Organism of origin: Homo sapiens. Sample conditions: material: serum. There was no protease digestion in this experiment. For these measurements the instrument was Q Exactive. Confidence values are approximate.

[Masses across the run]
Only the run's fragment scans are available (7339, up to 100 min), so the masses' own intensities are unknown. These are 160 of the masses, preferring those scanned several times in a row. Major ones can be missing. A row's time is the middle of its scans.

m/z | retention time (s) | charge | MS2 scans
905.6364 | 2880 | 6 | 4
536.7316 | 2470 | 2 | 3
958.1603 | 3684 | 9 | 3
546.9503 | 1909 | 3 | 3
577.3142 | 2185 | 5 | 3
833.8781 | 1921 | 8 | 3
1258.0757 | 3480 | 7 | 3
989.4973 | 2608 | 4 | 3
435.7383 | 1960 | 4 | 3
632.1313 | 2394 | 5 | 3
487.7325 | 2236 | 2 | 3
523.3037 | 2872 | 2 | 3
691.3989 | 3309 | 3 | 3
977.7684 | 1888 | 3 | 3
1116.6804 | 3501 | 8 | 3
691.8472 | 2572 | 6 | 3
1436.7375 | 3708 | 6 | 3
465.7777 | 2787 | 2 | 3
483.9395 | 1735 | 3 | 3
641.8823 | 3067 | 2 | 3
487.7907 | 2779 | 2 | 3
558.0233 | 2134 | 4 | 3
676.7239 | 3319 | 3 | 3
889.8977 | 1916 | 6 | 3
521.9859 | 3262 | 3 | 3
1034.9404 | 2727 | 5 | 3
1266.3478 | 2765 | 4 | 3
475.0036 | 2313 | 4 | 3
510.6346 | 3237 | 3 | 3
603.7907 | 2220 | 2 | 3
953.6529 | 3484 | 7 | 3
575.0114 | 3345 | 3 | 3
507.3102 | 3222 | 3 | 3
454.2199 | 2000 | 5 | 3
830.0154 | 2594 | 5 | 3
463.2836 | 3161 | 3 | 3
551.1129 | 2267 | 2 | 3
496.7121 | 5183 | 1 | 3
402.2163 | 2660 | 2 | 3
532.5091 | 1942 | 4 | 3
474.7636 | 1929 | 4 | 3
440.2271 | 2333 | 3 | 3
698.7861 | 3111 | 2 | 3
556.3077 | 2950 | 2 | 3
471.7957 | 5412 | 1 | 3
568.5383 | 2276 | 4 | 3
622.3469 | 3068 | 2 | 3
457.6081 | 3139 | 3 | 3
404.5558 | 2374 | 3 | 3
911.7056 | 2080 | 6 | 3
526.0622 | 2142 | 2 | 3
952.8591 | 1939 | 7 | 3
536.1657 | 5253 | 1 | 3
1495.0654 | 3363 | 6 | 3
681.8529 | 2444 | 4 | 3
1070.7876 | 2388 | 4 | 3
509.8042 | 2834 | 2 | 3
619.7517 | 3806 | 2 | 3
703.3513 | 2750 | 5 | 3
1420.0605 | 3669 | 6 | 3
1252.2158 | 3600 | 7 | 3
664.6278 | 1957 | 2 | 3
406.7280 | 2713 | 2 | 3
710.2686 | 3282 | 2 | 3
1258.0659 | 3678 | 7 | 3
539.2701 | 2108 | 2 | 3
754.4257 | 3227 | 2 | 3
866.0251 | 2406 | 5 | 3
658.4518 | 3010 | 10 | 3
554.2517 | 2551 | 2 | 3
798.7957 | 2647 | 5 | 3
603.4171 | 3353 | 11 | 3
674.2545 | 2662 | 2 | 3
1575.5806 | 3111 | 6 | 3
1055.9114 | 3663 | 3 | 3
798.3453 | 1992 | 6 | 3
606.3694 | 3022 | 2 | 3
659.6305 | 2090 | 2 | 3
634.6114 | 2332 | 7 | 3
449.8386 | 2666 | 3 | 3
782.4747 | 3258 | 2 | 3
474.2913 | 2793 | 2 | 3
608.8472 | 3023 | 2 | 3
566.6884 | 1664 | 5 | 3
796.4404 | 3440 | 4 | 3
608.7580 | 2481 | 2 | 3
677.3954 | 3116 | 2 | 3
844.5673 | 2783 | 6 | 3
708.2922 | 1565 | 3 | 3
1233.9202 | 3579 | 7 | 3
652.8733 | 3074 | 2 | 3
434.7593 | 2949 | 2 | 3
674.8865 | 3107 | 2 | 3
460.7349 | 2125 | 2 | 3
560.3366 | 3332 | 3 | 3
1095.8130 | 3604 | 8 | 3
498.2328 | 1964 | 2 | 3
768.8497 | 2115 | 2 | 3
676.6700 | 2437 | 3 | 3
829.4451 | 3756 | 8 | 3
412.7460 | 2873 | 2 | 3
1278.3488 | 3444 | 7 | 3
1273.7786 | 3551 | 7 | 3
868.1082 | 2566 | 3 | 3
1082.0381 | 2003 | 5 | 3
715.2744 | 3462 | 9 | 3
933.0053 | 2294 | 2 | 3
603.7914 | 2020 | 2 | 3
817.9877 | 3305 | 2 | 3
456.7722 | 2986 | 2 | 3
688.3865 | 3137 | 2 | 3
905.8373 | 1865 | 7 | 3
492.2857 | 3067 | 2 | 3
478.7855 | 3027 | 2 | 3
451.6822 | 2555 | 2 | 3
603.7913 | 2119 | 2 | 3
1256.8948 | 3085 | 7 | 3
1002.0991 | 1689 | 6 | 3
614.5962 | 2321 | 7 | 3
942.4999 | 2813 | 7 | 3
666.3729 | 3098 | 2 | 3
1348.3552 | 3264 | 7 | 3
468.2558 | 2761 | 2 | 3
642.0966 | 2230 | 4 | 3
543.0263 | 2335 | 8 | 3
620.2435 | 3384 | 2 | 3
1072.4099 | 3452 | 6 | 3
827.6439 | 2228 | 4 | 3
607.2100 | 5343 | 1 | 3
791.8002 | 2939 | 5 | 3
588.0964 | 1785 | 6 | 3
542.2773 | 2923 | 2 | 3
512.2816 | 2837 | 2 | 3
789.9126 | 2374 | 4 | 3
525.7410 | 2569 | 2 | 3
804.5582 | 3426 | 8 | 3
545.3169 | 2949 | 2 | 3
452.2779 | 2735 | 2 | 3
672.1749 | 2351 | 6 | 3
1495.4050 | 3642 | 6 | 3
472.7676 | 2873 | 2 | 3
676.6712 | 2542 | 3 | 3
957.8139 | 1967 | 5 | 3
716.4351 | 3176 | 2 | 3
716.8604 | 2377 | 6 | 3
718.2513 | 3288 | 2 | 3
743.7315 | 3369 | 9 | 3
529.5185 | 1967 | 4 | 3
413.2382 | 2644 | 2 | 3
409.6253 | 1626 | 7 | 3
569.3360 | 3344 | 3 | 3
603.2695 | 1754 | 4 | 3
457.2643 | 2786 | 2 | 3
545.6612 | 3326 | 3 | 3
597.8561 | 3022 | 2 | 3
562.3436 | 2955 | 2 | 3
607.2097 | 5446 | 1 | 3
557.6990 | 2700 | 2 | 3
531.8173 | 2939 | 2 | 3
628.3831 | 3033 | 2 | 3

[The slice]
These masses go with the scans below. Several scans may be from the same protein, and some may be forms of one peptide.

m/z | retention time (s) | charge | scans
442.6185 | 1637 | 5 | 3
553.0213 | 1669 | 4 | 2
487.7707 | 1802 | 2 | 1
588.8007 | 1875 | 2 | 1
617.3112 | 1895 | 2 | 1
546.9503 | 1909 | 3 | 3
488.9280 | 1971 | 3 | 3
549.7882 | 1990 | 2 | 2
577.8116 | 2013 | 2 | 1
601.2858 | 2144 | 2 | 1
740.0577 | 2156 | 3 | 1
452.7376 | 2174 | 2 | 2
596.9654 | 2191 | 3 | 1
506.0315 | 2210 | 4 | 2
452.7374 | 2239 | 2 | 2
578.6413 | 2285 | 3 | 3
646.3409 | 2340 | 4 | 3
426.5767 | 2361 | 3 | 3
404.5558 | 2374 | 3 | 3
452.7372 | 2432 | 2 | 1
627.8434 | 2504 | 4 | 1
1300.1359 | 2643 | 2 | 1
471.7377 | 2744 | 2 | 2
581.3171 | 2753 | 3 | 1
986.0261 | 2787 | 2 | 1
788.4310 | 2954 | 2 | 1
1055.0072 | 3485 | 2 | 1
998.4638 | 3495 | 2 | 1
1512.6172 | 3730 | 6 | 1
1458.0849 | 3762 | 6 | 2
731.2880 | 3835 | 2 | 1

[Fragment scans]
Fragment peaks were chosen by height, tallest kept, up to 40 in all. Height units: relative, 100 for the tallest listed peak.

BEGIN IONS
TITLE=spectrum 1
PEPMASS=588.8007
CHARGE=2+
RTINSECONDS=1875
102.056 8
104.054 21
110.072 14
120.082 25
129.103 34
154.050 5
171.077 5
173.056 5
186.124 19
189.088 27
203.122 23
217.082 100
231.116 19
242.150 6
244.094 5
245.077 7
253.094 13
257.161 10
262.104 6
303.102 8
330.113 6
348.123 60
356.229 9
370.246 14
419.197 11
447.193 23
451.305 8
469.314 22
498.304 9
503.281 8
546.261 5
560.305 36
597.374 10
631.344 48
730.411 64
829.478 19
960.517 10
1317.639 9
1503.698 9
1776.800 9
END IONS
Fragment assignments:
* 102.056 = immonium E
* 104.054 = immonium M
* 186.124 = int. GK
* 189.088 = a2
* 203.122 = int. MV-CO
* 217.082 = b2
* 231.116 = int. MV
* 242.150 = int. LQ
* 244.094 = y2-H2O
* 245.077 = y2-NH3
* 257.161 = int. AGK
* 262.104 = y2
* 330.113 = b3-H2O
* 348.123 = b3
* 356.229 = int. VAGK
* 370.246 = int. KLQ
* 419.197 = a4
* 447.193 = b4
* 503.281 = y4
* 546.261 = b5
* 560.305 = y5
* 631.344 = y6
* 730.411 = y7
* 829.478 = y8
* 960.517 = y9
Leading candidate: SEMVVAGKLQD (near certain)
Protein: Inter-alpha-trypsin inhibitor heavy chain H4 (ITIH4, Q14624)

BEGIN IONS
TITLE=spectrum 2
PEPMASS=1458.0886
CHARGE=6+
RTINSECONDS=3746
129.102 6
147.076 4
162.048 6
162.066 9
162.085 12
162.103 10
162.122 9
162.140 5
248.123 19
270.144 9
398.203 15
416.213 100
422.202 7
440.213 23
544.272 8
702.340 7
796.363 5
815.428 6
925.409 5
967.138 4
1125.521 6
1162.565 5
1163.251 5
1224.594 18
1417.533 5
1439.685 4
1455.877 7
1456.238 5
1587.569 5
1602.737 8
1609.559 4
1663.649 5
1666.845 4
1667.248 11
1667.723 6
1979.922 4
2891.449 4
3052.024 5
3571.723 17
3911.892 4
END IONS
Fragment assignments: -
Leading candidate: no confident match

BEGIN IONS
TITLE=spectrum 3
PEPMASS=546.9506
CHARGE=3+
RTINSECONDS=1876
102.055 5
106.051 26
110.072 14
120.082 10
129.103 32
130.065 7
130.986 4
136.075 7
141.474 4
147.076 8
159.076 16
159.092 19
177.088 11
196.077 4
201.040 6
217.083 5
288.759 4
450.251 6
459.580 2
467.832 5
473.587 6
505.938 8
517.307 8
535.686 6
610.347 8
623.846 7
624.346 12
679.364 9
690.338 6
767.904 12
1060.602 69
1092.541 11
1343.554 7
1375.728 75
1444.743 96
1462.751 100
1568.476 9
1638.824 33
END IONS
Fragment assignments:
* 102.055 = immonium E
* 106.051 = y1
* 110.072 = immonium H
* 147.076 = a2
* 159.076 = y2-H2O
* 159.092 = immonium W
* 177.088 = y2
* 217.083 = int. ES
* 517.307 = b5
* 623.846 = b10 2+
* 679.364 = b11-H2O 2+
* 767.904 = y13-NH3 2+
* 1060.602 = b9
* 1375.728 = b11
* 1444.743 = b12-H2O
* 1462.751 = b12
Leading candidate: SSKITHRIHWESAS (very likely)
Protein: Complement C3 (C3, P01024)

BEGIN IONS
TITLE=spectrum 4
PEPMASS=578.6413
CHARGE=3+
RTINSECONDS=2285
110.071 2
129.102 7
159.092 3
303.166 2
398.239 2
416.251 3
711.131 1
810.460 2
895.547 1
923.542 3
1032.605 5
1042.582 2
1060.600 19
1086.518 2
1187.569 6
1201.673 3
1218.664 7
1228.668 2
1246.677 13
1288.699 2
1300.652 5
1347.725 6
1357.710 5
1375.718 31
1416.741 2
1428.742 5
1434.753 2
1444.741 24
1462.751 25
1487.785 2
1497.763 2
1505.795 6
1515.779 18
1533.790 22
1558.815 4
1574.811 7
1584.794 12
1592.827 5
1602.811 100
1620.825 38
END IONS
Fragment assignments: -
Leading candidate: no confident match

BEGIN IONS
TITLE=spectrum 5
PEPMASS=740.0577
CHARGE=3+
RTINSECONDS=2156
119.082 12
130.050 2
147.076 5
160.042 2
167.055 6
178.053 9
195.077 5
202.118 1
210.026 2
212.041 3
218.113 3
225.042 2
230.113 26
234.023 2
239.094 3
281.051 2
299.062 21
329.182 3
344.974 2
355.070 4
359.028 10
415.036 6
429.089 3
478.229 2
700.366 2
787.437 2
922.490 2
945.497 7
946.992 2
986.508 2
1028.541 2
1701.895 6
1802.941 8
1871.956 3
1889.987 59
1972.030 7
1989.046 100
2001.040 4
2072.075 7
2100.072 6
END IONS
Fragment assignments:
* 130.050 = y1-NH3
* 147.076 = y1
* 202.118 = a2
* 218.113 = y2
* 230.113 = b2
* 329.182 = b3
* 478.229 = y4
* 787.437 = y13 2+
* 945.497 = y16 2+
* 986.508 = y17-NH3 2+
* 1701.895 = y14
* 1802.941 = y15
* 1871.956 = y16-H2O
* 1889.987 = y16
* 1972.030 = y17-NH3
* 1989.046 = y17
* 2001.040 = b17
* 2072.075 = b18
* 2100.072 = y18-NH3
Leading candidate: TQVSTQAEQLRRQLTPYAQ (very likely)
Protein: Apolipoprotein A-IV (APOA4, P06727)

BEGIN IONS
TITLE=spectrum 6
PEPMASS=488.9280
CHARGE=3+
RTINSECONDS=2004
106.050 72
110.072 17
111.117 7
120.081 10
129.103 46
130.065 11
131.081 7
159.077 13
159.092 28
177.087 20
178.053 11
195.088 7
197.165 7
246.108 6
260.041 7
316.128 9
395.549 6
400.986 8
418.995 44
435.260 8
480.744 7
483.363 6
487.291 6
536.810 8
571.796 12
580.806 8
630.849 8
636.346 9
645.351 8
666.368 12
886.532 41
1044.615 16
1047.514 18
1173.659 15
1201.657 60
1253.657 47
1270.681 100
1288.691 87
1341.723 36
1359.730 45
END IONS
Against scan 3, this peptide measures about 174.07 Da lighter. The peaks in common include that scan's y1 and y2. Shifted by that mass, divided by the ion's charge: scan 3's b9 to 886.532 (b7 here), b10 2+ to 536.810 (b8 2+ here), b11 to 1201.657 (b9 here), b12 to 1288.691 (b10 here).
Fragment assignments:
* 106.050 = y1
* 110.072 = immonium H
* 159.077 = y2-H2O
* 159.092 = immonium W
* 177.087 = y2
* 246.108 = y3-H2O
* 316.128 = int. WE
* 435.260 = b7-NH3 2+
* 536.810 = b8 2+
* 886.532 = b7
* 1173.659 = a9
* 1201.657 = b9
* 1270.681 = b10-H2O
* 1288.691 = b10
* 1341.723 = b11-H2O
* 1359.730 = b11
Leading candidate: KITHRIHWESAS (very likely)
Protein: Complement C3 (C3, P01024)

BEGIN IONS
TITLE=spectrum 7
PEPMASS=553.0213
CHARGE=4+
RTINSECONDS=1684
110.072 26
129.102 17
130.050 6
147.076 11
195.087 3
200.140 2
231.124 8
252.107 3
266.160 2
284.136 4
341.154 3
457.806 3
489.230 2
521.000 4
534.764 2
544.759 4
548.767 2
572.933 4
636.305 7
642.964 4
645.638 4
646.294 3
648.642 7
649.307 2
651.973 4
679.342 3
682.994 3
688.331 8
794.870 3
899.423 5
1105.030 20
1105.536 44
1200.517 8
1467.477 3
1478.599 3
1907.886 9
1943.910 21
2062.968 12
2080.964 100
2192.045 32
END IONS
Fragment assignments:
* 110.072 = immonium H
* 130.050 = y1-NH3
* 147.076 = y1
* 195.087 = int. GH
* 252.107 = int. HN
* 266.160 = b2
* 284.136 = y2
* 341.154 = y3
* 489.230 = y12 3+
* 521.000 = y18 4+
* 548.767 = prec-NH3 4+
* 572.933 = y15 3+
* 648.642 = y17 3+
* 688.331 = b18 3+
* 1105.030 = prec 2+
* 1105.536 = prec 2+ 13C
* 1200.517 = y10
* 1907.886 = b17-H2O
* 1943.910 = y17
* 2062.968 = b18
* 2080.964 = y18
Leading candidate: KHNLGHGHKHERDQGHGHQ (very likely)
Protein: Kininogen-1 (KNG1, P01042)

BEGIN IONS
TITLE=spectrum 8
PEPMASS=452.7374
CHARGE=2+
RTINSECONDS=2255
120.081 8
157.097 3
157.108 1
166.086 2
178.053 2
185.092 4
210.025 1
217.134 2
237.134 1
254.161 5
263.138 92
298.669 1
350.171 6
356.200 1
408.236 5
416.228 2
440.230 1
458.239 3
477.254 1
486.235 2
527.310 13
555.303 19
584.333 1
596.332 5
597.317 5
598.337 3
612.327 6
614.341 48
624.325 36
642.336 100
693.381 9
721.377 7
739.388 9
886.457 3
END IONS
Fragment assignments:
* 120.081 = immonium F
* 157.097 = int. SP-CO
* 166.086 = y1
* 185.092 = int. SP
* 237.134 = b2-NH3
* 254.161 = b2
* 263.138 = y2
* 350.171 = y3
* 408.236 = b4
* 486.235 = int. PPGFS
* 527.310 = a5
* 555.303 = b5
* 614.341 = a6
* 624.325 = b6-H2O
* 642.336 = b6
* 721.377 = b7-H2O
* 739.388 = b7
Leading candidate: RPPGFSPF (very likely)
Protein: Kininogen-1 (KNG1, P01042)

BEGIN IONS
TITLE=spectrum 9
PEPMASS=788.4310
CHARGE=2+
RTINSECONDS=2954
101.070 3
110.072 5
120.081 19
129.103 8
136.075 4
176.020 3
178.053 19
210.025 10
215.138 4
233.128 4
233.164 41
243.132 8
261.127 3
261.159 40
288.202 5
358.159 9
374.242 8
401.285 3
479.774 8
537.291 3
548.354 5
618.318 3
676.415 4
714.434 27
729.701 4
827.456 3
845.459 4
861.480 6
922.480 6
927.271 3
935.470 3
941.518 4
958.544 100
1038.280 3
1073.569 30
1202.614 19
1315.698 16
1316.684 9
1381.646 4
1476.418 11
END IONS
Fragment assignments:
* 101.070 = immonium Q
* 120.081 = immonium F
* 215.138 = int. LE-CO
* 233.164 = a2
* 243.132 = int. LE
* 261.159 = b2
* 288.202 = y2
* 358.159 = int. LED
* 374.242 = b3
* 401.285 = y3
* 479.774 = y8 2+
* 537.291 = y9 2+
* 548.354 = y4
* 618.318 = b5
* 676.415 = y5
* 861.480 = y7
* 941.518 = y8-NH3
* 958.544 = y8
* 1073.569 = y9
* 1202.614 = y10
* 1315.698 = y11
Leading candidate: FLLEDPANQFLRL (near certain)
Protein: Uncharacterized protein C3orf85 (C3orf85, A0A1B0GTC6)

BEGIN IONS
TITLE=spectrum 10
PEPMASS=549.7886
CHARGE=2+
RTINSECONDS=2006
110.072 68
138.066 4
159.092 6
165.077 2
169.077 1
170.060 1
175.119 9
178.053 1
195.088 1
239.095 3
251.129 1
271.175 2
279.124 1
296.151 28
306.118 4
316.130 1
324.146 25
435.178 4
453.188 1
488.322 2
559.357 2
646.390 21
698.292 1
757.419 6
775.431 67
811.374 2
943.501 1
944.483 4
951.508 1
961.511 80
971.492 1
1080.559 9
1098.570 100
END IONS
Fragment assignments:
* 110.072 = immonium H
* 159.092 = immonium W
* 175.119 = y1
* 271.175 = y2-NH3
* 296.151 = a2
* 316.130 = int. WE
* 324.146 = b2
* 435.178 = b3-H2O
* 453.188 = b3
* 488.322 = y4
* 559.357 = y5
* 646.390 = y6
* 698.292 = b6
* 757.419 = y7-H2O
* 775.431 = y7
* 811.374 = b7
* 943.501 = y8-H2O
* 944.483 = y8-NH3
* 961.511 = y8
* 1098.570 = prec
Leading candidate: HWESASLLR (near certain)
Protein: Complement C3 (C3, P01024)

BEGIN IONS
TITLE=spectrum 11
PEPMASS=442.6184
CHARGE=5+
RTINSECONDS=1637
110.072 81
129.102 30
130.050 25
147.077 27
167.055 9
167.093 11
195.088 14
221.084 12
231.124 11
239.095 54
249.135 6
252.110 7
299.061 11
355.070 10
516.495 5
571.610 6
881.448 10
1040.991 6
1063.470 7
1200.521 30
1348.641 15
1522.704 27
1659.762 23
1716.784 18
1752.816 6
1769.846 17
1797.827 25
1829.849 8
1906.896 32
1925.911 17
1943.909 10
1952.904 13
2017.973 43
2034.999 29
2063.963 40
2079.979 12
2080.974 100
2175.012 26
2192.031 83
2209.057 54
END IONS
The same neutral mass as scan 7, in a different charge state. Recurring here: that scan's y1, y10, y17 and y18.
Fragment assignments:
* 110.072 = immonium H
* 130.050 = y1-NH3
* 147.077 = y1
* 167.093 = int. GH-CO
* 195.088 = int. GH
* 249.135 = b2-NH3
* 252.110 = int. HN
* 881.448 = b8
* 1040.991 = y18 2+
* 1063.470 = y9
* 1200.521 = y10
* 1522.704 = y13
* 1659.762 = y14
* 1716.784 = y15
* 1829.849 = y16
* 1943.909 = y17
* 2063.963 = y18-NH3
* 2080.974 = y18
* 2209.057 = prec
Leading candidate: KHNLGHGHKHERDQGHGHQ (near certain)
Protein: Kininogen-1 (KNG1, P01042)

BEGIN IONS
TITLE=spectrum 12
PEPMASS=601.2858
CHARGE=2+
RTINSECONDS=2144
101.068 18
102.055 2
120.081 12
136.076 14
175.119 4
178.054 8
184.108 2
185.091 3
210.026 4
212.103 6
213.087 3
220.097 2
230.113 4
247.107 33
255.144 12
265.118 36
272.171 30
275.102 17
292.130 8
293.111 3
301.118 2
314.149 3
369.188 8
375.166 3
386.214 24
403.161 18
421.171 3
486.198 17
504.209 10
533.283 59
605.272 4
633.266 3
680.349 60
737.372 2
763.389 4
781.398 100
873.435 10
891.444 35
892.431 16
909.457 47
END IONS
Fragment assignments:
* 102.055 = a1
* 120.081 = immonium F
* 136.076 = immonium Y
* 175.119 = y1
* 184.108 = int. NP-CO
* 212.103 = int. NP
* 230.113 = int. QT
* 255.144 = y2-NH3
* 265.118 = a2
* 272.171 = y2
* 275.102 = b2-H2O
* 292.130 = int. YQ
* 293.111 = b2
* 369.188 = y3-NH3
* 386.214 = y3
* 403.161 = b3-H2O
* 421.171 = b3
* 504.209 = b4-H2O
* 533.283 = y4
* 680.349 = y5
* 763.389 = y6-H2O
* 781.398 = y6
* 891.444 = y7-H2O
* 892.431 = y7-NH3
* 909.457 = y7
Leading candidate: EYQTFFNPR (near certain)
Protein: Prothrombin (F2, P00734)

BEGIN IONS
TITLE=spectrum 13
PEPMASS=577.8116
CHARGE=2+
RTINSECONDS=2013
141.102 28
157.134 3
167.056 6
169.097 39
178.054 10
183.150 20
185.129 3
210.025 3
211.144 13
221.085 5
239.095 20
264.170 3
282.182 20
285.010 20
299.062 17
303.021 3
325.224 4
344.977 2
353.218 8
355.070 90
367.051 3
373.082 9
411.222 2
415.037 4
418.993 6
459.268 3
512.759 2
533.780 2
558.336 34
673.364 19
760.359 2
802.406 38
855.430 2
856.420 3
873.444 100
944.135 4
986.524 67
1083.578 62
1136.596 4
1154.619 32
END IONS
Fragment assignments:
* 141.102 = a2
* 157.134 = int. LA-CO
* 169.097 = b2
* 183.150 = int. PL-CO
* 185.129 = int. LA
* 211.144 = int. PL
* 264.170 = b3-H2O
* 282.182 = b3
* 325.224 = a4
* 353.218 = b4
* 411.222 = int. PLAE
* 459.268 = y4
* 533.780 = y10-NH3 2+
* 558.336 = y5
* 673.364 = y6
* 802.406 = y7
* 855.430 = y8-H2O
* 856.420 = y8-NH3
* 873.444 = y8
* 986.524 = y9
* 1083.578 = y10
* 1154.619 = prec
Leading candidate: APLAEDVRGNL (near certain)
Protein: Apolipoprotein A-IV (APOA4, P06727)

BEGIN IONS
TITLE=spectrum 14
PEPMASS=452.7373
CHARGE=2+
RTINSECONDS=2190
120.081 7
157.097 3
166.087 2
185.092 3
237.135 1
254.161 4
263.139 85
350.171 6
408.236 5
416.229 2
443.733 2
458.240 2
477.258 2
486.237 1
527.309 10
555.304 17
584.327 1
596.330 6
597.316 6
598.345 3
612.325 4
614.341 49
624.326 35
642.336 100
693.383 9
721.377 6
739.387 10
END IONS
Same precursor as scan 8. The peaks in common include that scan's b2, b4, b5, b6, b7, y1, y2 and y3.
Fragment assignments:
* 120.081 = immonium F
* 157.097 = int. SP-CO
* 166.087 = y1
* 185.092 = int. SP
* 237.135 = b2-NH3
* 254.161 = b2
* 263.139 = y2
* 350.171 = y3
* 408.236 = b4
* 443.733 = prec-H2O 2+
* 486.237 = int. PPGFS
* 527.309 = a5
* 555.304 = b5
* 614.341 = a6
* 624.326 = b6-H2O
* 642.336 = b6
* 721.377 = b7-H2O
* 739.387 = b7
Leading candidate: RPPGFSPF (very likely)
Protein: Kininogen-1 (KNG1, P01042)

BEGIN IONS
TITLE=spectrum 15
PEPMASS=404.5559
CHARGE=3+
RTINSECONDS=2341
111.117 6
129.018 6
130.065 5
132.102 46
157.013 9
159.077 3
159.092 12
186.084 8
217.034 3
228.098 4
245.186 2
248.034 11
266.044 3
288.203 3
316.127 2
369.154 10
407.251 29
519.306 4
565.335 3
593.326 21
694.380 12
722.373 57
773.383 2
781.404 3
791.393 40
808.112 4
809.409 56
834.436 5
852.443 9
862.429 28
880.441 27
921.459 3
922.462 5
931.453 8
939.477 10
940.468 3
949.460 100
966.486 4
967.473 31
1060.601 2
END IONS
Fragment assignments:
* 132.102 = y1
* 159.077 = int. TG
* 159.092 = immonium W
* 245.186 = y2
* 694.380 = a7
* 722.373 = b7
* 852.443 = a9
* 862.429 = b9-H2O
* 880.441 = b9
* 939.477 = a10
* 949.460 = b10-H2O
* 967.473 = b10
Leading candidate: APGRPGWTGSLL (very likely) / RIHWESASLL (long shot)
Different peptides fit this precursor.
Protein: Matrix metalloproteinase-15 (MMP15, P51511)

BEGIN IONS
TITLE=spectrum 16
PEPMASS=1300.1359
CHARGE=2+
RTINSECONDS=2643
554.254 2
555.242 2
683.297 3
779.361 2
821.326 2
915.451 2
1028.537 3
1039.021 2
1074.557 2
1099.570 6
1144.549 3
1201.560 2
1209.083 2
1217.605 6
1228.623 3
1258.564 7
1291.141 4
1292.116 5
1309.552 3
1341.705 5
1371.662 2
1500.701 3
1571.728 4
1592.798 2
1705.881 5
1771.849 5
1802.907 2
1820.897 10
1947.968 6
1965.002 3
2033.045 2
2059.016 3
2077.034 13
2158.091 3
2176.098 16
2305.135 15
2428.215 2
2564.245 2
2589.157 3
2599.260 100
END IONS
Fragment assignments:
* 554.254 = b6-H2O
* 555.242 = b6-NH3
* 683.297 = b7-NH3
* 779.361 = y6
* 915.451 = b9
* 1028.537 = b10
* 1039.021 = b20 2+
* 1099.570 = b11
* 1144.549 = y9
* 1201.560 = y10
* 1209.083 = b23-NH3 2+
* 1217.605 = b23 2+
* 1228.623 = b12
* 1258.564 = y11
* 1291.141 = prec-H2O 2+
* 1341.705 = b13
* 1371.662 = y12
* 1500.701 = y13
* 1571.728 = y14
* 1592.798 = b16
* 1705.881 = b17
* 1771.849 = y16
* 1802.907 = b18-H2O
* 1820.897 = b18
* 2059.016 = b20-H2O
* 2077.034 = b20
* 2158.091 = b21-H2O
* 2176.098 = b21
* 2305.135 = b22
* 2428.215 = y22
* 2599.260 = prec
Leading candidate: GNTEGLQKSLAELGGHLDQQVEEF (near certain)
Protein: Apolipoprotein A-IV (APOA4, P06727)

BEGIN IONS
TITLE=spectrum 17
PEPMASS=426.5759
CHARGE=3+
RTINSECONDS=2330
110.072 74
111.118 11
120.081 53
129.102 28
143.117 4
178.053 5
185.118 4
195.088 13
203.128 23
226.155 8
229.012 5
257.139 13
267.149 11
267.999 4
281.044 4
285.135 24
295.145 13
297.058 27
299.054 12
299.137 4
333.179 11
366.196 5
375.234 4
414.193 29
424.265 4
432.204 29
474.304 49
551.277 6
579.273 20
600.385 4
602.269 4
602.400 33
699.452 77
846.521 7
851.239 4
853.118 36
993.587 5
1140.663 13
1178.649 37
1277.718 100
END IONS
Fragment assignments:
* 110.072 = immonium H
* 120.081 = immonium F
* 226.155 = int. PK
* 257.139 = a2
* 267.149 = int. FF-CO
* 285.135 = b2
* 295.145 = int. FF
* 414.193 = b3-H2O
* 432.204 = b3
* 474.304 = y4
* 551.277 = a4
* 579.273 = b4
* 602.400 = y5
* 699.452 = y6
* 846.521 = y7
* 993.587 = y8
* 1140.663 = y9
* 1277.718 = prec
Leading candidate: HFFFPKSRIV (near certain)
Protein: Clusterin (CLU, P10909)

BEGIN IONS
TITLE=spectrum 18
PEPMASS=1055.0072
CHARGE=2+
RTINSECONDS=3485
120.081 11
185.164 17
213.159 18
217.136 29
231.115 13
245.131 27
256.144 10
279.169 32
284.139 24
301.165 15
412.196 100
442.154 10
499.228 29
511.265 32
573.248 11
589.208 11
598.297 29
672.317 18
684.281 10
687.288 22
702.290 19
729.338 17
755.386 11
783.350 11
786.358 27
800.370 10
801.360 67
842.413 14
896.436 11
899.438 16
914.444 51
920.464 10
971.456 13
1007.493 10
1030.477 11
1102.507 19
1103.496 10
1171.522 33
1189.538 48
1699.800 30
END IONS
Fragment assignments:
* 120.081 = immonium F
* 185.164 = a2
* 213.159 = b2
* 217.136 = int. ML-CO
* 231.115 = int. VM
* 245.131 = int. ML
* 256.144 = int. PW-CO
* 279.169 = y2
* 284.139 = int. PW
* 412.196 = int. PWQ
* 499.228 = int. SPWQ
* 511.265 = int. PWQV
* 672.317 = b7
* 755.386 = int. PWQVML
* 783.350 = b8-H2O
* 801.360 = b8
* 896.436 = b9-H2O
* 914.444 = b9
* 920.464 = y7
* 1007.493 = y8
* 1102.507 = b11
* 1171.522 = b12-H2O
* 1189.538 = b12
* 1699.800 = b16
Leading candidate: IVEGSDAEIGMSPWQVMLF (near certain)
Protein: Prothrombin (F2, P00734)

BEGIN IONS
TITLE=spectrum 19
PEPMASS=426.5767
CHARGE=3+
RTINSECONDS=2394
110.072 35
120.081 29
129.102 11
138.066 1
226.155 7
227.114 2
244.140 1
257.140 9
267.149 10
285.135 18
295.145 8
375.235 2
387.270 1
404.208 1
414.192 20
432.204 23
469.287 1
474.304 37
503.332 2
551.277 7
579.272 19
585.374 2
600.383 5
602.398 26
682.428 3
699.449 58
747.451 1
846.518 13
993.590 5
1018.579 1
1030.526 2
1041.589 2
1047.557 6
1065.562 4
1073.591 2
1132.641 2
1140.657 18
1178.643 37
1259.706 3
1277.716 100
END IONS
Same precursor as scan 17. Recurring here: scan 17's b3, b4, y4, y5, y6, y7, y8 and y9.
Fragment assignments:
* 110.072 = immonium H
* 120.081 = immonium F
* 226.155 = int. PK
* 244.140 = int. SR
* 257.140 = a2
* 267.149 = int. FF-CO
* 285.135 = b2
* 295.145 = int. FF
* 387.270 = y3
* 404.208 = a3
* 414.192 = b3-H2O
* 432.204 = b3
* 469.287 = int. PKSR
* 474.304 = y4
* 551.277 = a4
* 579.272 = b4
* 585.374 = y5-NH3
* 602.398 = y5
* 682.428 = y6-NH3
* 699.449 = y6
* 846.518 = y7
* 993.590 = y8
* 1030.526 = b8-NH3
* 1047.557 = b8
* 1140.657 = y9
* 1277.716 = prec
Leading candidate: HFFFPKSRIV (near certain)
Protein: Clusterin (CLU, P10909)

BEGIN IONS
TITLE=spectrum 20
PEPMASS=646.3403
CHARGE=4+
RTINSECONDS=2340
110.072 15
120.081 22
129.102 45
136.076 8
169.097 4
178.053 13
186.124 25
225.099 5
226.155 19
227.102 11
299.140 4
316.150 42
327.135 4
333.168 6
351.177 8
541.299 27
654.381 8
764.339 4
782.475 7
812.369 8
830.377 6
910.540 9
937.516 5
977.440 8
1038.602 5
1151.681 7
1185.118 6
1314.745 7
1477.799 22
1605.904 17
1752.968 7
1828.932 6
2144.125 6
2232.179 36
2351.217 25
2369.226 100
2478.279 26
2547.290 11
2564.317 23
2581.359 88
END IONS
Fragment assignments:
* 110.072 = immonium H
* 120.081 = immonium F
* 136.076 = immonium Y
* 186.124 = a2
* 225.099 = int. HS
* 226.155 = int. PK
* 227.102 = int. PE
* 299.140 = int. YY-CO
* 316.150 = y3
* 327.135 = int. YY
* 333.168 = b3-H2O
* 351.177 = b3
* 541.299 = y5
* 654.381 = y6
* 782.475 = y7
* 812.369 = b8-H2O
* 830.377 = b8
* 910.540 = y9
* 977.440 = b9
* 1038.602 = y10
* 1151.681 = y11
* 1185.118 = y21 2+
* 1314.745 = y12
* 1477.799 = y13
* 1605.904 = y14
* 1752.968 = y15
* 2232.179 = y20
* 2351.217 = y21-H2O
* 2369.226 = y21
Leading candidate: NVHSGSTFFKYYLQGAKIPKPEA (near certain)
Protein: Inter-alpha-trypsin inhibitor heavy chain H4 (ITIH4, Q14624)

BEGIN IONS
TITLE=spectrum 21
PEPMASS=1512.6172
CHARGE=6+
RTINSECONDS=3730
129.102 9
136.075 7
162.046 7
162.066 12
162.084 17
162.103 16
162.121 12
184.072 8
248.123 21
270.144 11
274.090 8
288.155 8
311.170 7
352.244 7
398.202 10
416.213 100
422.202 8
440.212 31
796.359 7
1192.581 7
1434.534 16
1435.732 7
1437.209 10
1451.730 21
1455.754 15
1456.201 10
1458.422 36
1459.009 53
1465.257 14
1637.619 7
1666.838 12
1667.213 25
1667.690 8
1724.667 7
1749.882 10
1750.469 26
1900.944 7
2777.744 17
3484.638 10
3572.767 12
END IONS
Fragment assignments: -
Leading candidate: none found

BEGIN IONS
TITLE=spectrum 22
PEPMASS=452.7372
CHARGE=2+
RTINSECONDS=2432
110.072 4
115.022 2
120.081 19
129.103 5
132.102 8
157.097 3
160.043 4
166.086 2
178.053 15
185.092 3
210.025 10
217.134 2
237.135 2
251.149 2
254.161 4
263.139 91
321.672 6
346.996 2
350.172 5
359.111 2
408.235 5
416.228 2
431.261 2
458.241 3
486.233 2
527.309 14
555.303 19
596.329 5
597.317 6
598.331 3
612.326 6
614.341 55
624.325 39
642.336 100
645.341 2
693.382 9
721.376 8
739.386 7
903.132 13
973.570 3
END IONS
Same precursor as scan 14, but 4 min later. Shared peaks include that scan's b2, b4, b5, b6, b7, y1, y2 and y3.
Fragment assignments:
* 120.081 = immonium F
* 157.097 = int. SP-CO
* 166.086 = y1
* 185.092 = int. SP
* 237.135 = b2-NH3
* 254.161 = b2
* 263.139 = y2
* 321.672 = b6 2+
* 350.172 = y3
* 408.235 = b4
* 486.233 = int. PPGFS
* 527.309 = a5
* 555.303 = b5
* 614.341 = a6
* 624.325 = b6-H2O
* 642.336 = b6
* 721.376 = b7-H2O
* 739.386 = b7
Leading candidate: RPPGFSPF (very likely)
Protein: Kininogen-1 (KNG1, P01042)

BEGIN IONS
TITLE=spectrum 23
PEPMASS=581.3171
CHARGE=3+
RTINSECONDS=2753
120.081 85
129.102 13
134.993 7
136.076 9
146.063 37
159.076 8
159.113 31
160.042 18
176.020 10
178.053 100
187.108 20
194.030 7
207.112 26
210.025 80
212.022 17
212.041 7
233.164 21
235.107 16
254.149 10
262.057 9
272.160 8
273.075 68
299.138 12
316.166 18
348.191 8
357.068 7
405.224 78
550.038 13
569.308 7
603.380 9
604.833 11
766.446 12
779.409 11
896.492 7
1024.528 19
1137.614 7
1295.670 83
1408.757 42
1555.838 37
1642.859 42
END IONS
Fragment assignments:
* 120.081 = immonium F
* 136.076 = immonium Y
* 159.076 = int. SA
* 159.113 = a2
* 187.108 = b2
* 207.112 = int. SF-CO
* 235.107 = int. SF
* 254.149 = int. LSA-H2O
* 272.160 = int. LSA
* 316.166 = b3-H2O
* 348.191 = int. SFL
* 569.308 = y9 2+
* 603.380 = y5
* 604.833 = y10 2+
* 766.446 = y6
* 1024.528 = y8
* 1137.614 = y9
* 1295.670 = y11
* 1408.757 = y12
* 1555.838 = y13
* 1642.859 = y14
Leading candidate: VSFLSALEEYTKKLN (near certain)
Protein: Apolipoprotein A-I (APOA1, P02647)

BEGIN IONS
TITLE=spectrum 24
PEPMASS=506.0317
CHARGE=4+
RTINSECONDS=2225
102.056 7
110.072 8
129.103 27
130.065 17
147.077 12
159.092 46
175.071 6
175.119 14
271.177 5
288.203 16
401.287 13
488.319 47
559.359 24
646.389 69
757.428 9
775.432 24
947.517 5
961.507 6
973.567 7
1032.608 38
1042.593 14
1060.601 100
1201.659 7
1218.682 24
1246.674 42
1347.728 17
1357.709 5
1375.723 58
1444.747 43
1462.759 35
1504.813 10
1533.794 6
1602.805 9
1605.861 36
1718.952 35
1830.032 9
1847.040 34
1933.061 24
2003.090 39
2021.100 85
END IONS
Compared with scan 3, this peptide measures about 382.27 Da heavier. The peaks in common include scan 3's b9, b11 and b12. Moved by the same mass: scan 3's y1 to 488.319 (y4 here), y2 to 559.359 (y5 here).
Fragment assignments:
* 102.056 = immonium E
* 110.072 = immonium H
* 147.077 = a2
* 159.092 = immonium W
* 175.071 = b2
* 175.119 = y1
* 271.177 = y2-NH3
* 288.203 = y2
* 401.287 = y3
* 488.319 = y4
* 559.359 = y5
* 646.389 = y6
* 757.428 = y7-H2O
* 775.432 = y7
* 961.507 = y8
* 1032.608 = a9
* 1042.593 = b9-H2O
* 1060.601 = b9
* 1218.682 = a10
* 1246.674 = b10
* 1347.728 = a11
* 1357.709 = b11-H2O
* 1375.723 = b11
* 1444.747 = b12-H2O
* 1462.759 = b12
* 1504.813 = y12
* 1533.794 = b13
* 1602.805 = b14-H2O
* 1605.861 = y13
* 1718.952 = y14
* 1847.040 = y15
* 2021.100 = prec
Leading candidate: SSKITHRIHWESASLLR (near certain)
Protein: Complement C3 (C3, P01024)

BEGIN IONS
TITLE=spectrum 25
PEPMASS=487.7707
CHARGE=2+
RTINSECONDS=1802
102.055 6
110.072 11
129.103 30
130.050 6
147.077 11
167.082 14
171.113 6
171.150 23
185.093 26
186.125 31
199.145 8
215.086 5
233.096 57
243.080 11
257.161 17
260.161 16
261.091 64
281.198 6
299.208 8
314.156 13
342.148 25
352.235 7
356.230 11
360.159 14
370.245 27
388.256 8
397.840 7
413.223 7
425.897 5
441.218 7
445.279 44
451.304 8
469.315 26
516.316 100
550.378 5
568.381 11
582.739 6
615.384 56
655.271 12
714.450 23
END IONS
Fragment assignments:
* 102.055 = a1
* 130.050 = y1-NH3
* 147.077 = y1
* 171.113 = int. VA
* 171.150 = int. VV-CO
* 186.125 = int. GK
* 199.145 = int. VV
* 233.096 = a2
* 243.080 = b2-H2O
* 257.161 = int. AGK
* 260.161 = y2
* 261.091 = b2
* 299.208 = int. GKL
* 342.148 = b3-H2O
* 356.230 = int. VAGK
* 360.159 = b3
* 370.245 = y3-H2O
* 388.256 = y3
* 441.218 = b4-H2O
* 445.279 = y4
* 516.316 = y5
* 615.384 = y6
* 714.450 = y7
Leading candidate: EMVVAGKLQ (near certain)
Protein: Inter-alpha-trypsin inhibitor heavy chain H4 (ITIH4, Q14624)

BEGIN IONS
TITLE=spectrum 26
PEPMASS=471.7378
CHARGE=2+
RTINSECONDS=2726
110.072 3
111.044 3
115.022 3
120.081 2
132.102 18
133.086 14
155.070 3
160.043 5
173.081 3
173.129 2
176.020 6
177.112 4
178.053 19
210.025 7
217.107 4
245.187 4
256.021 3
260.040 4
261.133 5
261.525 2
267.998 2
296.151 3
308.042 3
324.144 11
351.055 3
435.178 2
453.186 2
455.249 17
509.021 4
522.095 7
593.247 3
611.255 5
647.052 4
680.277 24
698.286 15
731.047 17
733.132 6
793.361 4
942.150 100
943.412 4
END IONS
Against scan 10, the neutral mass is about 156.10 Da lighter. Shared peaks include that scan's b2, b3 and b6.
Fragment assignments:
* 110.072 = immonium H
* 132.102 = y1
* 245.187 = y2
* 296.151 = a2
* 324.144 = b2
* 435.178 = b3-H2O
* 453.186 = b3
* 593.247 = b5-H2O
* 611.255 = b5
* 680.277 = b6-H2O
* 698.286 = b6
* 793.361 = b7-H2O
Leading candidate: HWESASLL (very likely)
Protein: Complement C3 (C3, P01024)

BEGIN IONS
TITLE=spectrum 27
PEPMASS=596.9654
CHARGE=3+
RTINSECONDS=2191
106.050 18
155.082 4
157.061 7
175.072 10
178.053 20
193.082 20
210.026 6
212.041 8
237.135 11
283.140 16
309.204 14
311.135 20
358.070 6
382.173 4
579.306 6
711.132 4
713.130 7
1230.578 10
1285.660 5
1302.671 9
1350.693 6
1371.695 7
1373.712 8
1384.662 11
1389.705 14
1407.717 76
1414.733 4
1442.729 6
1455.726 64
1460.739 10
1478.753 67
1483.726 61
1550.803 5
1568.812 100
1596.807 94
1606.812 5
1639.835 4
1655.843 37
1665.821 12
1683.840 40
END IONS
Fragment assignments:
* 106.050 = y1
* 155.082 = a2
* 175.072 = y2-H2O
* 193.082 = y2
* 283.140 = a4
* 311.135 = b4
* 382.173 = b5
* 1230.578 = b12
* 1350.693 = y12
* 1384.662 = b14
* 1389.705 = y13-H2O
* 1407.717 = y13
* 1455.726 = a15
* 1460.739 = y14-H2O
* 1478.753 = y14
* 1483.726 = b15
* 1568.812 = a16
* 1596.807 = b16
* 1606.812 = y16
* 1655.843 = a17
* 1665.821 = b17-H2O
* 1683.840 = b17
Leading candidate: [Gln->pyro-Glu]-QAGAAGSRMNFRPGVLSS (near certain)
Protein: Inter-alpha-trypsin inhibitor heavy chain H4 (ITIH4, Q14624)

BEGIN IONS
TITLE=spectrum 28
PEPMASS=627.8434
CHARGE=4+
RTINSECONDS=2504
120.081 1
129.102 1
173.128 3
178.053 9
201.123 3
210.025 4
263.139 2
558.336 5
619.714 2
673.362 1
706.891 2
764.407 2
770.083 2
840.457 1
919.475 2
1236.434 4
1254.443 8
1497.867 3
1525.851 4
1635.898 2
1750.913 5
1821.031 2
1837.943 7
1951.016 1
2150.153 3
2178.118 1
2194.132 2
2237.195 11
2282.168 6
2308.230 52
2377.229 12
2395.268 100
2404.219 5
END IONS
Relative to scan 13, the neutral mass is about 1353.74 Da heavier. The peaks in common include scan 13's y5 and y6. Moved by the same mass: that scan's b3 to 1635.898 (b15 here).
Fragment assignments:
* 173.128 = a2
* 201.123 = b2
* 558.336 = y5
* 673.362 = y6
* 770.083 = y21 3+
* 1635.898 = b15
* 1821.031 = y16
* 1951.016 = b18
* 2150.153 = y19
* 2237.195 = y20
* 2308.230 = y21
* 2377.229 = b22
* 2395.268 = y22
Leading candidate: ISASAEELRQRLAPLAEDVRGNL (very likely)
Protein: Apolipoprotein A-IV (APOA4, P06727)

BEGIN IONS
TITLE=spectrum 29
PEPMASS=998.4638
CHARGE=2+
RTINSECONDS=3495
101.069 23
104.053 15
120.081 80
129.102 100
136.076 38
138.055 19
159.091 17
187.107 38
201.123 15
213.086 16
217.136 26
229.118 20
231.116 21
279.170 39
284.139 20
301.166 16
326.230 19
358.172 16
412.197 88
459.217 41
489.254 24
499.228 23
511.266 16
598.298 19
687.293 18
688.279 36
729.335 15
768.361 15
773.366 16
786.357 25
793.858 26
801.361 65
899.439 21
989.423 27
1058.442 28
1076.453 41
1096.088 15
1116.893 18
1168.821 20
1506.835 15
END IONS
Relative to scan 18, this peptide measures about 113.09 Da lighter. Shared peaks include that scan's y2. Moved by the same mass: that scan's b8 to 688.279 (b7 here), b9 to 801.361 (b8 here), b11 to 989.423 (b10 here), b12 to 1076.453 (b11 here).
Fragment assignments:
* 101.069 = immonium Q
* 104.053 = immonium M
* 120.081 = immonium F
* 159.091 = immonium W
* 201.123 = a2
* 229.118 = b2
* 279.170 = y2
* 412.197 = int. PWQ
* 499.228 = int. SPWQ
* 511.266 = int. PWQV
* 688.279 = b7
* 773.366 = a8
* 801.361 = b8
* 989.423 = b10
* 1058.442 = b11-H2O
* 1076.453 = b11
Leading candidate: VEGSDAEIGMSPWQVMLF (very likely)
Protein: Prothrombin (F2, P00734)

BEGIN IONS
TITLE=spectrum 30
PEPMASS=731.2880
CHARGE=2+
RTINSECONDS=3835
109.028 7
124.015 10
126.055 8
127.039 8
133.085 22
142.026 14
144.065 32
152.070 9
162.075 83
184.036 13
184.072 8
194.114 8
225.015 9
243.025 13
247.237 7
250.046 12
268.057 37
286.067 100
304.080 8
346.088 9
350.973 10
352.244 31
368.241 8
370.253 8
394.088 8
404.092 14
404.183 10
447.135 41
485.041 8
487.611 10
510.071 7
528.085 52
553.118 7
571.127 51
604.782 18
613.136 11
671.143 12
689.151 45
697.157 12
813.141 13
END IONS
Fragment assignments: -
Leading candidate: unknown

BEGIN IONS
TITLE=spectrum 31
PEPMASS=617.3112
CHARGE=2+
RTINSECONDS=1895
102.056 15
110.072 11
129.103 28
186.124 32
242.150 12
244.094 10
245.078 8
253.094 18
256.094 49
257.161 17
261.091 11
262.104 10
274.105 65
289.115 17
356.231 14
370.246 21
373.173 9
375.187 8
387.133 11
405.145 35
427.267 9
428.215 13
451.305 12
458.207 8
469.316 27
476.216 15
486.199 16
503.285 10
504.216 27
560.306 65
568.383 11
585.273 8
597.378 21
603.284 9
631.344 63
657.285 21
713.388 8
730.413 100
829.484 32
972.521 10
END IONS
Compared with scan 1, the neutral mass is about 57.02 Da heavier. The peaks in common include that scan's y2, y4, y5, y6, y7 and y8. Moved by the same mass: that scan's b2 to 274.105 (b3 here), b3 to 405.145 (b4 here), b4 to 504.216 (b5 here), b5 to 603.284 (b6 here).
Fragment assignments:
* 102.056 = immonium E
* 186.124 = int. GK
* 242.150 = int. LQ
* 244.094 = y2-H2O
* 245.078 = y2-NH3
* 256.094 = b3-H2O
* 257.161 = int. AGK
* 261.091 = int. EM
* 262.104 = y2
* 274.105 = b3
* 356.231 = int. VAGK
* 370.246 = int. KLQ
* 375.187 = y3
* 387.133 = b4-H2O
* 405.145 = b4
* 427.267 = int. GKLQ
* 476.216 = a5
* 486.199 = b5-H2O
* 503.285 = y4
* 504.216 = b5
* 560.306 = y5
* 585.273 = b6-H2O
* 603.284 = b6
* 631.344 = y6
* 713.388 = y7-NH3
* 730.413 = y7
* 829.484 = y8
* 972.521 = b10
Leading candidate: GSEMVVAGKLQD (near certain)
Protein: Inter-alpha-trypsin inhibitor heavy chain H4 (ITIH4, Q14624)

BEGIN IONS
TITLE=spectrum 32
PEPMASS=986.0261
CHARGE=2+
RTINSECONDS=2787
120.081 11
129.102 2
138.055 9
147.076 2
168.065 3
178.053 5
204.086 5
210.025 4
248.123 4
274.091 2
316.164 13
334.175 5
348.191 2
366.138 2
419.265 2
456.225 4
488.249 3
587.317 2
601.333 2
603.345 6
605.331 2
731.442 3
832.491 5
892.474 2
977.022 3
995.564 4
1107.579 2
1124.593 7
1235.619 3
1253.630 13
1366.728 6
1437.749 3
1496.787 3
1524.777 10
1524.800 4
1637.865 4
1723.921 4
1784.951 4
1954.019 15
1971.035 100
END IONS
Compared with scan 23, this peptide measures about 229.11 Da heavier. Shifted by that mass: that scan's y5 to 832.491 (y7 here), y6 to 995.564 (y8 here), y8 to 1253.630 (y10 here), y9 to 1366.728 (y11 here), y11 to 1524.800 (y13 here).
Fragment assignments:
* 120.081 = immonium F
* 147.076 = y1
* 248.123 = y2
* 316.164 = b3-H2O
* 334.175 = b3
* 348.191 = int. SFL
* 587.317 = b6-H2O
* 603.345 = y5
* 605.331 = b6
* 731.442 = y6
* 832.491 = y7
* 977.022 = prec-H2O 2+
* 995.564 = y8
* 1107.579 = y9-NH3
* 1124.593 = y9
* 1235.619 = y10-H2O
* 1253.630 = y10
* 1366.728 = y11
* 1437.749 = y12
* 1496.787 = b13
* 1524.800 = y13
* 1637.865 = y14
* 1723.921 = b15
* 1784.951 = y15
* 1971.035 = prec
Leading candidate: VSFLSALEEYTKKLNTQ (near certain)
Protein: Apolipoprotein A-I (APOA1, P02647)

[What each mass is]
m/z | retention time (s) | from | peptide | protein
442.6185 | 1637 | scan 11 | KHNLGHGHKHERDQGHGHQ | KNG1
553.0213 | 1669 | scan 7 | KHNLGHGHKHERDQGHGHQ | KNG1
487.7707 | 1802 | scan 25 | EMVVAGKLQ | ITIH4
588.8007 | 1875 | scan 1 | SEMVVAGKLQD | ITIH4
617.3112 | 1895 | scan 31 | GSEMVVAGKLQD | ITIH4
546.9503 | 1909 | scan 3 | SSKITHRIHWESAS | C3
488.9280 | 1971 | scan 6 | KITHRIHWESAS | C3
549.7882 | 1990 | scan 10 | HWESASLLR | C3
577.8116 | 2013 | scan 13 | APLAEDVRGNL | APOA4
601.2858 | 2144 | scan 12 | EYQTFFNPR | F2
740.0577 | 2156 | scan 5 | TQVSTQAEQLRRQLTPYAQ | APOA4
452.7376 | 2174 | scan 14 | RPPGFSPF | KNG1
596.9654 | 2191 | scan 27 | [Gln->pyro-Glu]-QAGAAGSRMNFRPGVLSS | ITIH4
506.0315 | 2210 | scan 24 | SSKITHRIHWESASLLR | C3
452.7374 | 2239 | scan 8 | RPPGFSPF | KNG1
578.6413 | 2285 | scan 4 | unassigned | -
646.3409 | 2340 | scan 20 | NVHSGSTFFKYYLQGAKIPKPEA | ITIH4
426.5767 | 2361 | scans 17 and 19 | HFFFPKSRIV | CLU
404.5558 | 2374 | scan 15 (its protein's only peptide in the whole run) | APGRPGWTGSLL | MMP15 (rests on one peptide)
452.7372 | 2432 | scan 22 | RPPGFSPF | KNG1
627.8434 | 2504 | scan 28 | ISASAEELRQRLAPLAEDVRGNL | APOA4
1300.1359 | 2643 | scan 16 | GNTEGLQKSLAELGGHLDQQVEEF | APOA4
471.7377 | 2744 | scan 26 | HWESASLL | C3
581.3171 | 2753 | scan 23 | VSFLSALEEYTKKLN | APOA1
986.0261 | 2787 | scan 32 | VSFLSALEEYTKKLNTQ | APOA1
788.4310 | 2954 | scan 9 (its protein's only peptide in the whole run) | FLLEDPANQFLRL | C3orf85 (rests on one peptide)
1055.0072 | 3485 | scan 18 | IVEGSDAEIGMSPWQVMLF | F2
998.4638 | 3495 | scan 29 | VEGSDAEIGMSPWQVMLF | F2
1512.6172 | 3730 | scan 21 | unassigned | -
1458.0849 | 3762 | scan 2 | unassigned | -
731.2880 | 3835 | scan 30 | unassigned | -

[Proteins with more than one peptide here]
- Scans 1, 20, 25, 27 and 31: 5 peptides of Inter-alpha-trypsin inhibitor heavy chain H4 (ITIH4, Q14624). These scans cover residues 488-499, 617-639 and 650-667 of its 930 residues.
- Scans 3, 6, 10, 24 and 26: 5 peptides of Complement C3 (C3, P01024). These scans cover residues 1304-1320 of its 1663 residues.
- Scans 5, 13, 16 and 28: 4 peptides of Apolipoprotein A-IV (APOA4, P06727). These scans cover residues 144-162, 256-278 and 280-303 of its 396 residues.
- Scans 7, 8, 11, 14 and 22: 2 peptides of Kininogen-1 (KNG1, P01042). These scans cover residues 381-388 and 438-456 of its 644 residues.
- Scans 12, 18 and 29: 3 peptides of Prothrombin (F2, P00734). These scans cover residues 319-327 and 364-382 of its 622 residues.
- Scans 23 and 32: 2 peptides of Apolipoprotein A-I (APOA1, P02647). These scans cover residues 251-267 of its 267 residues.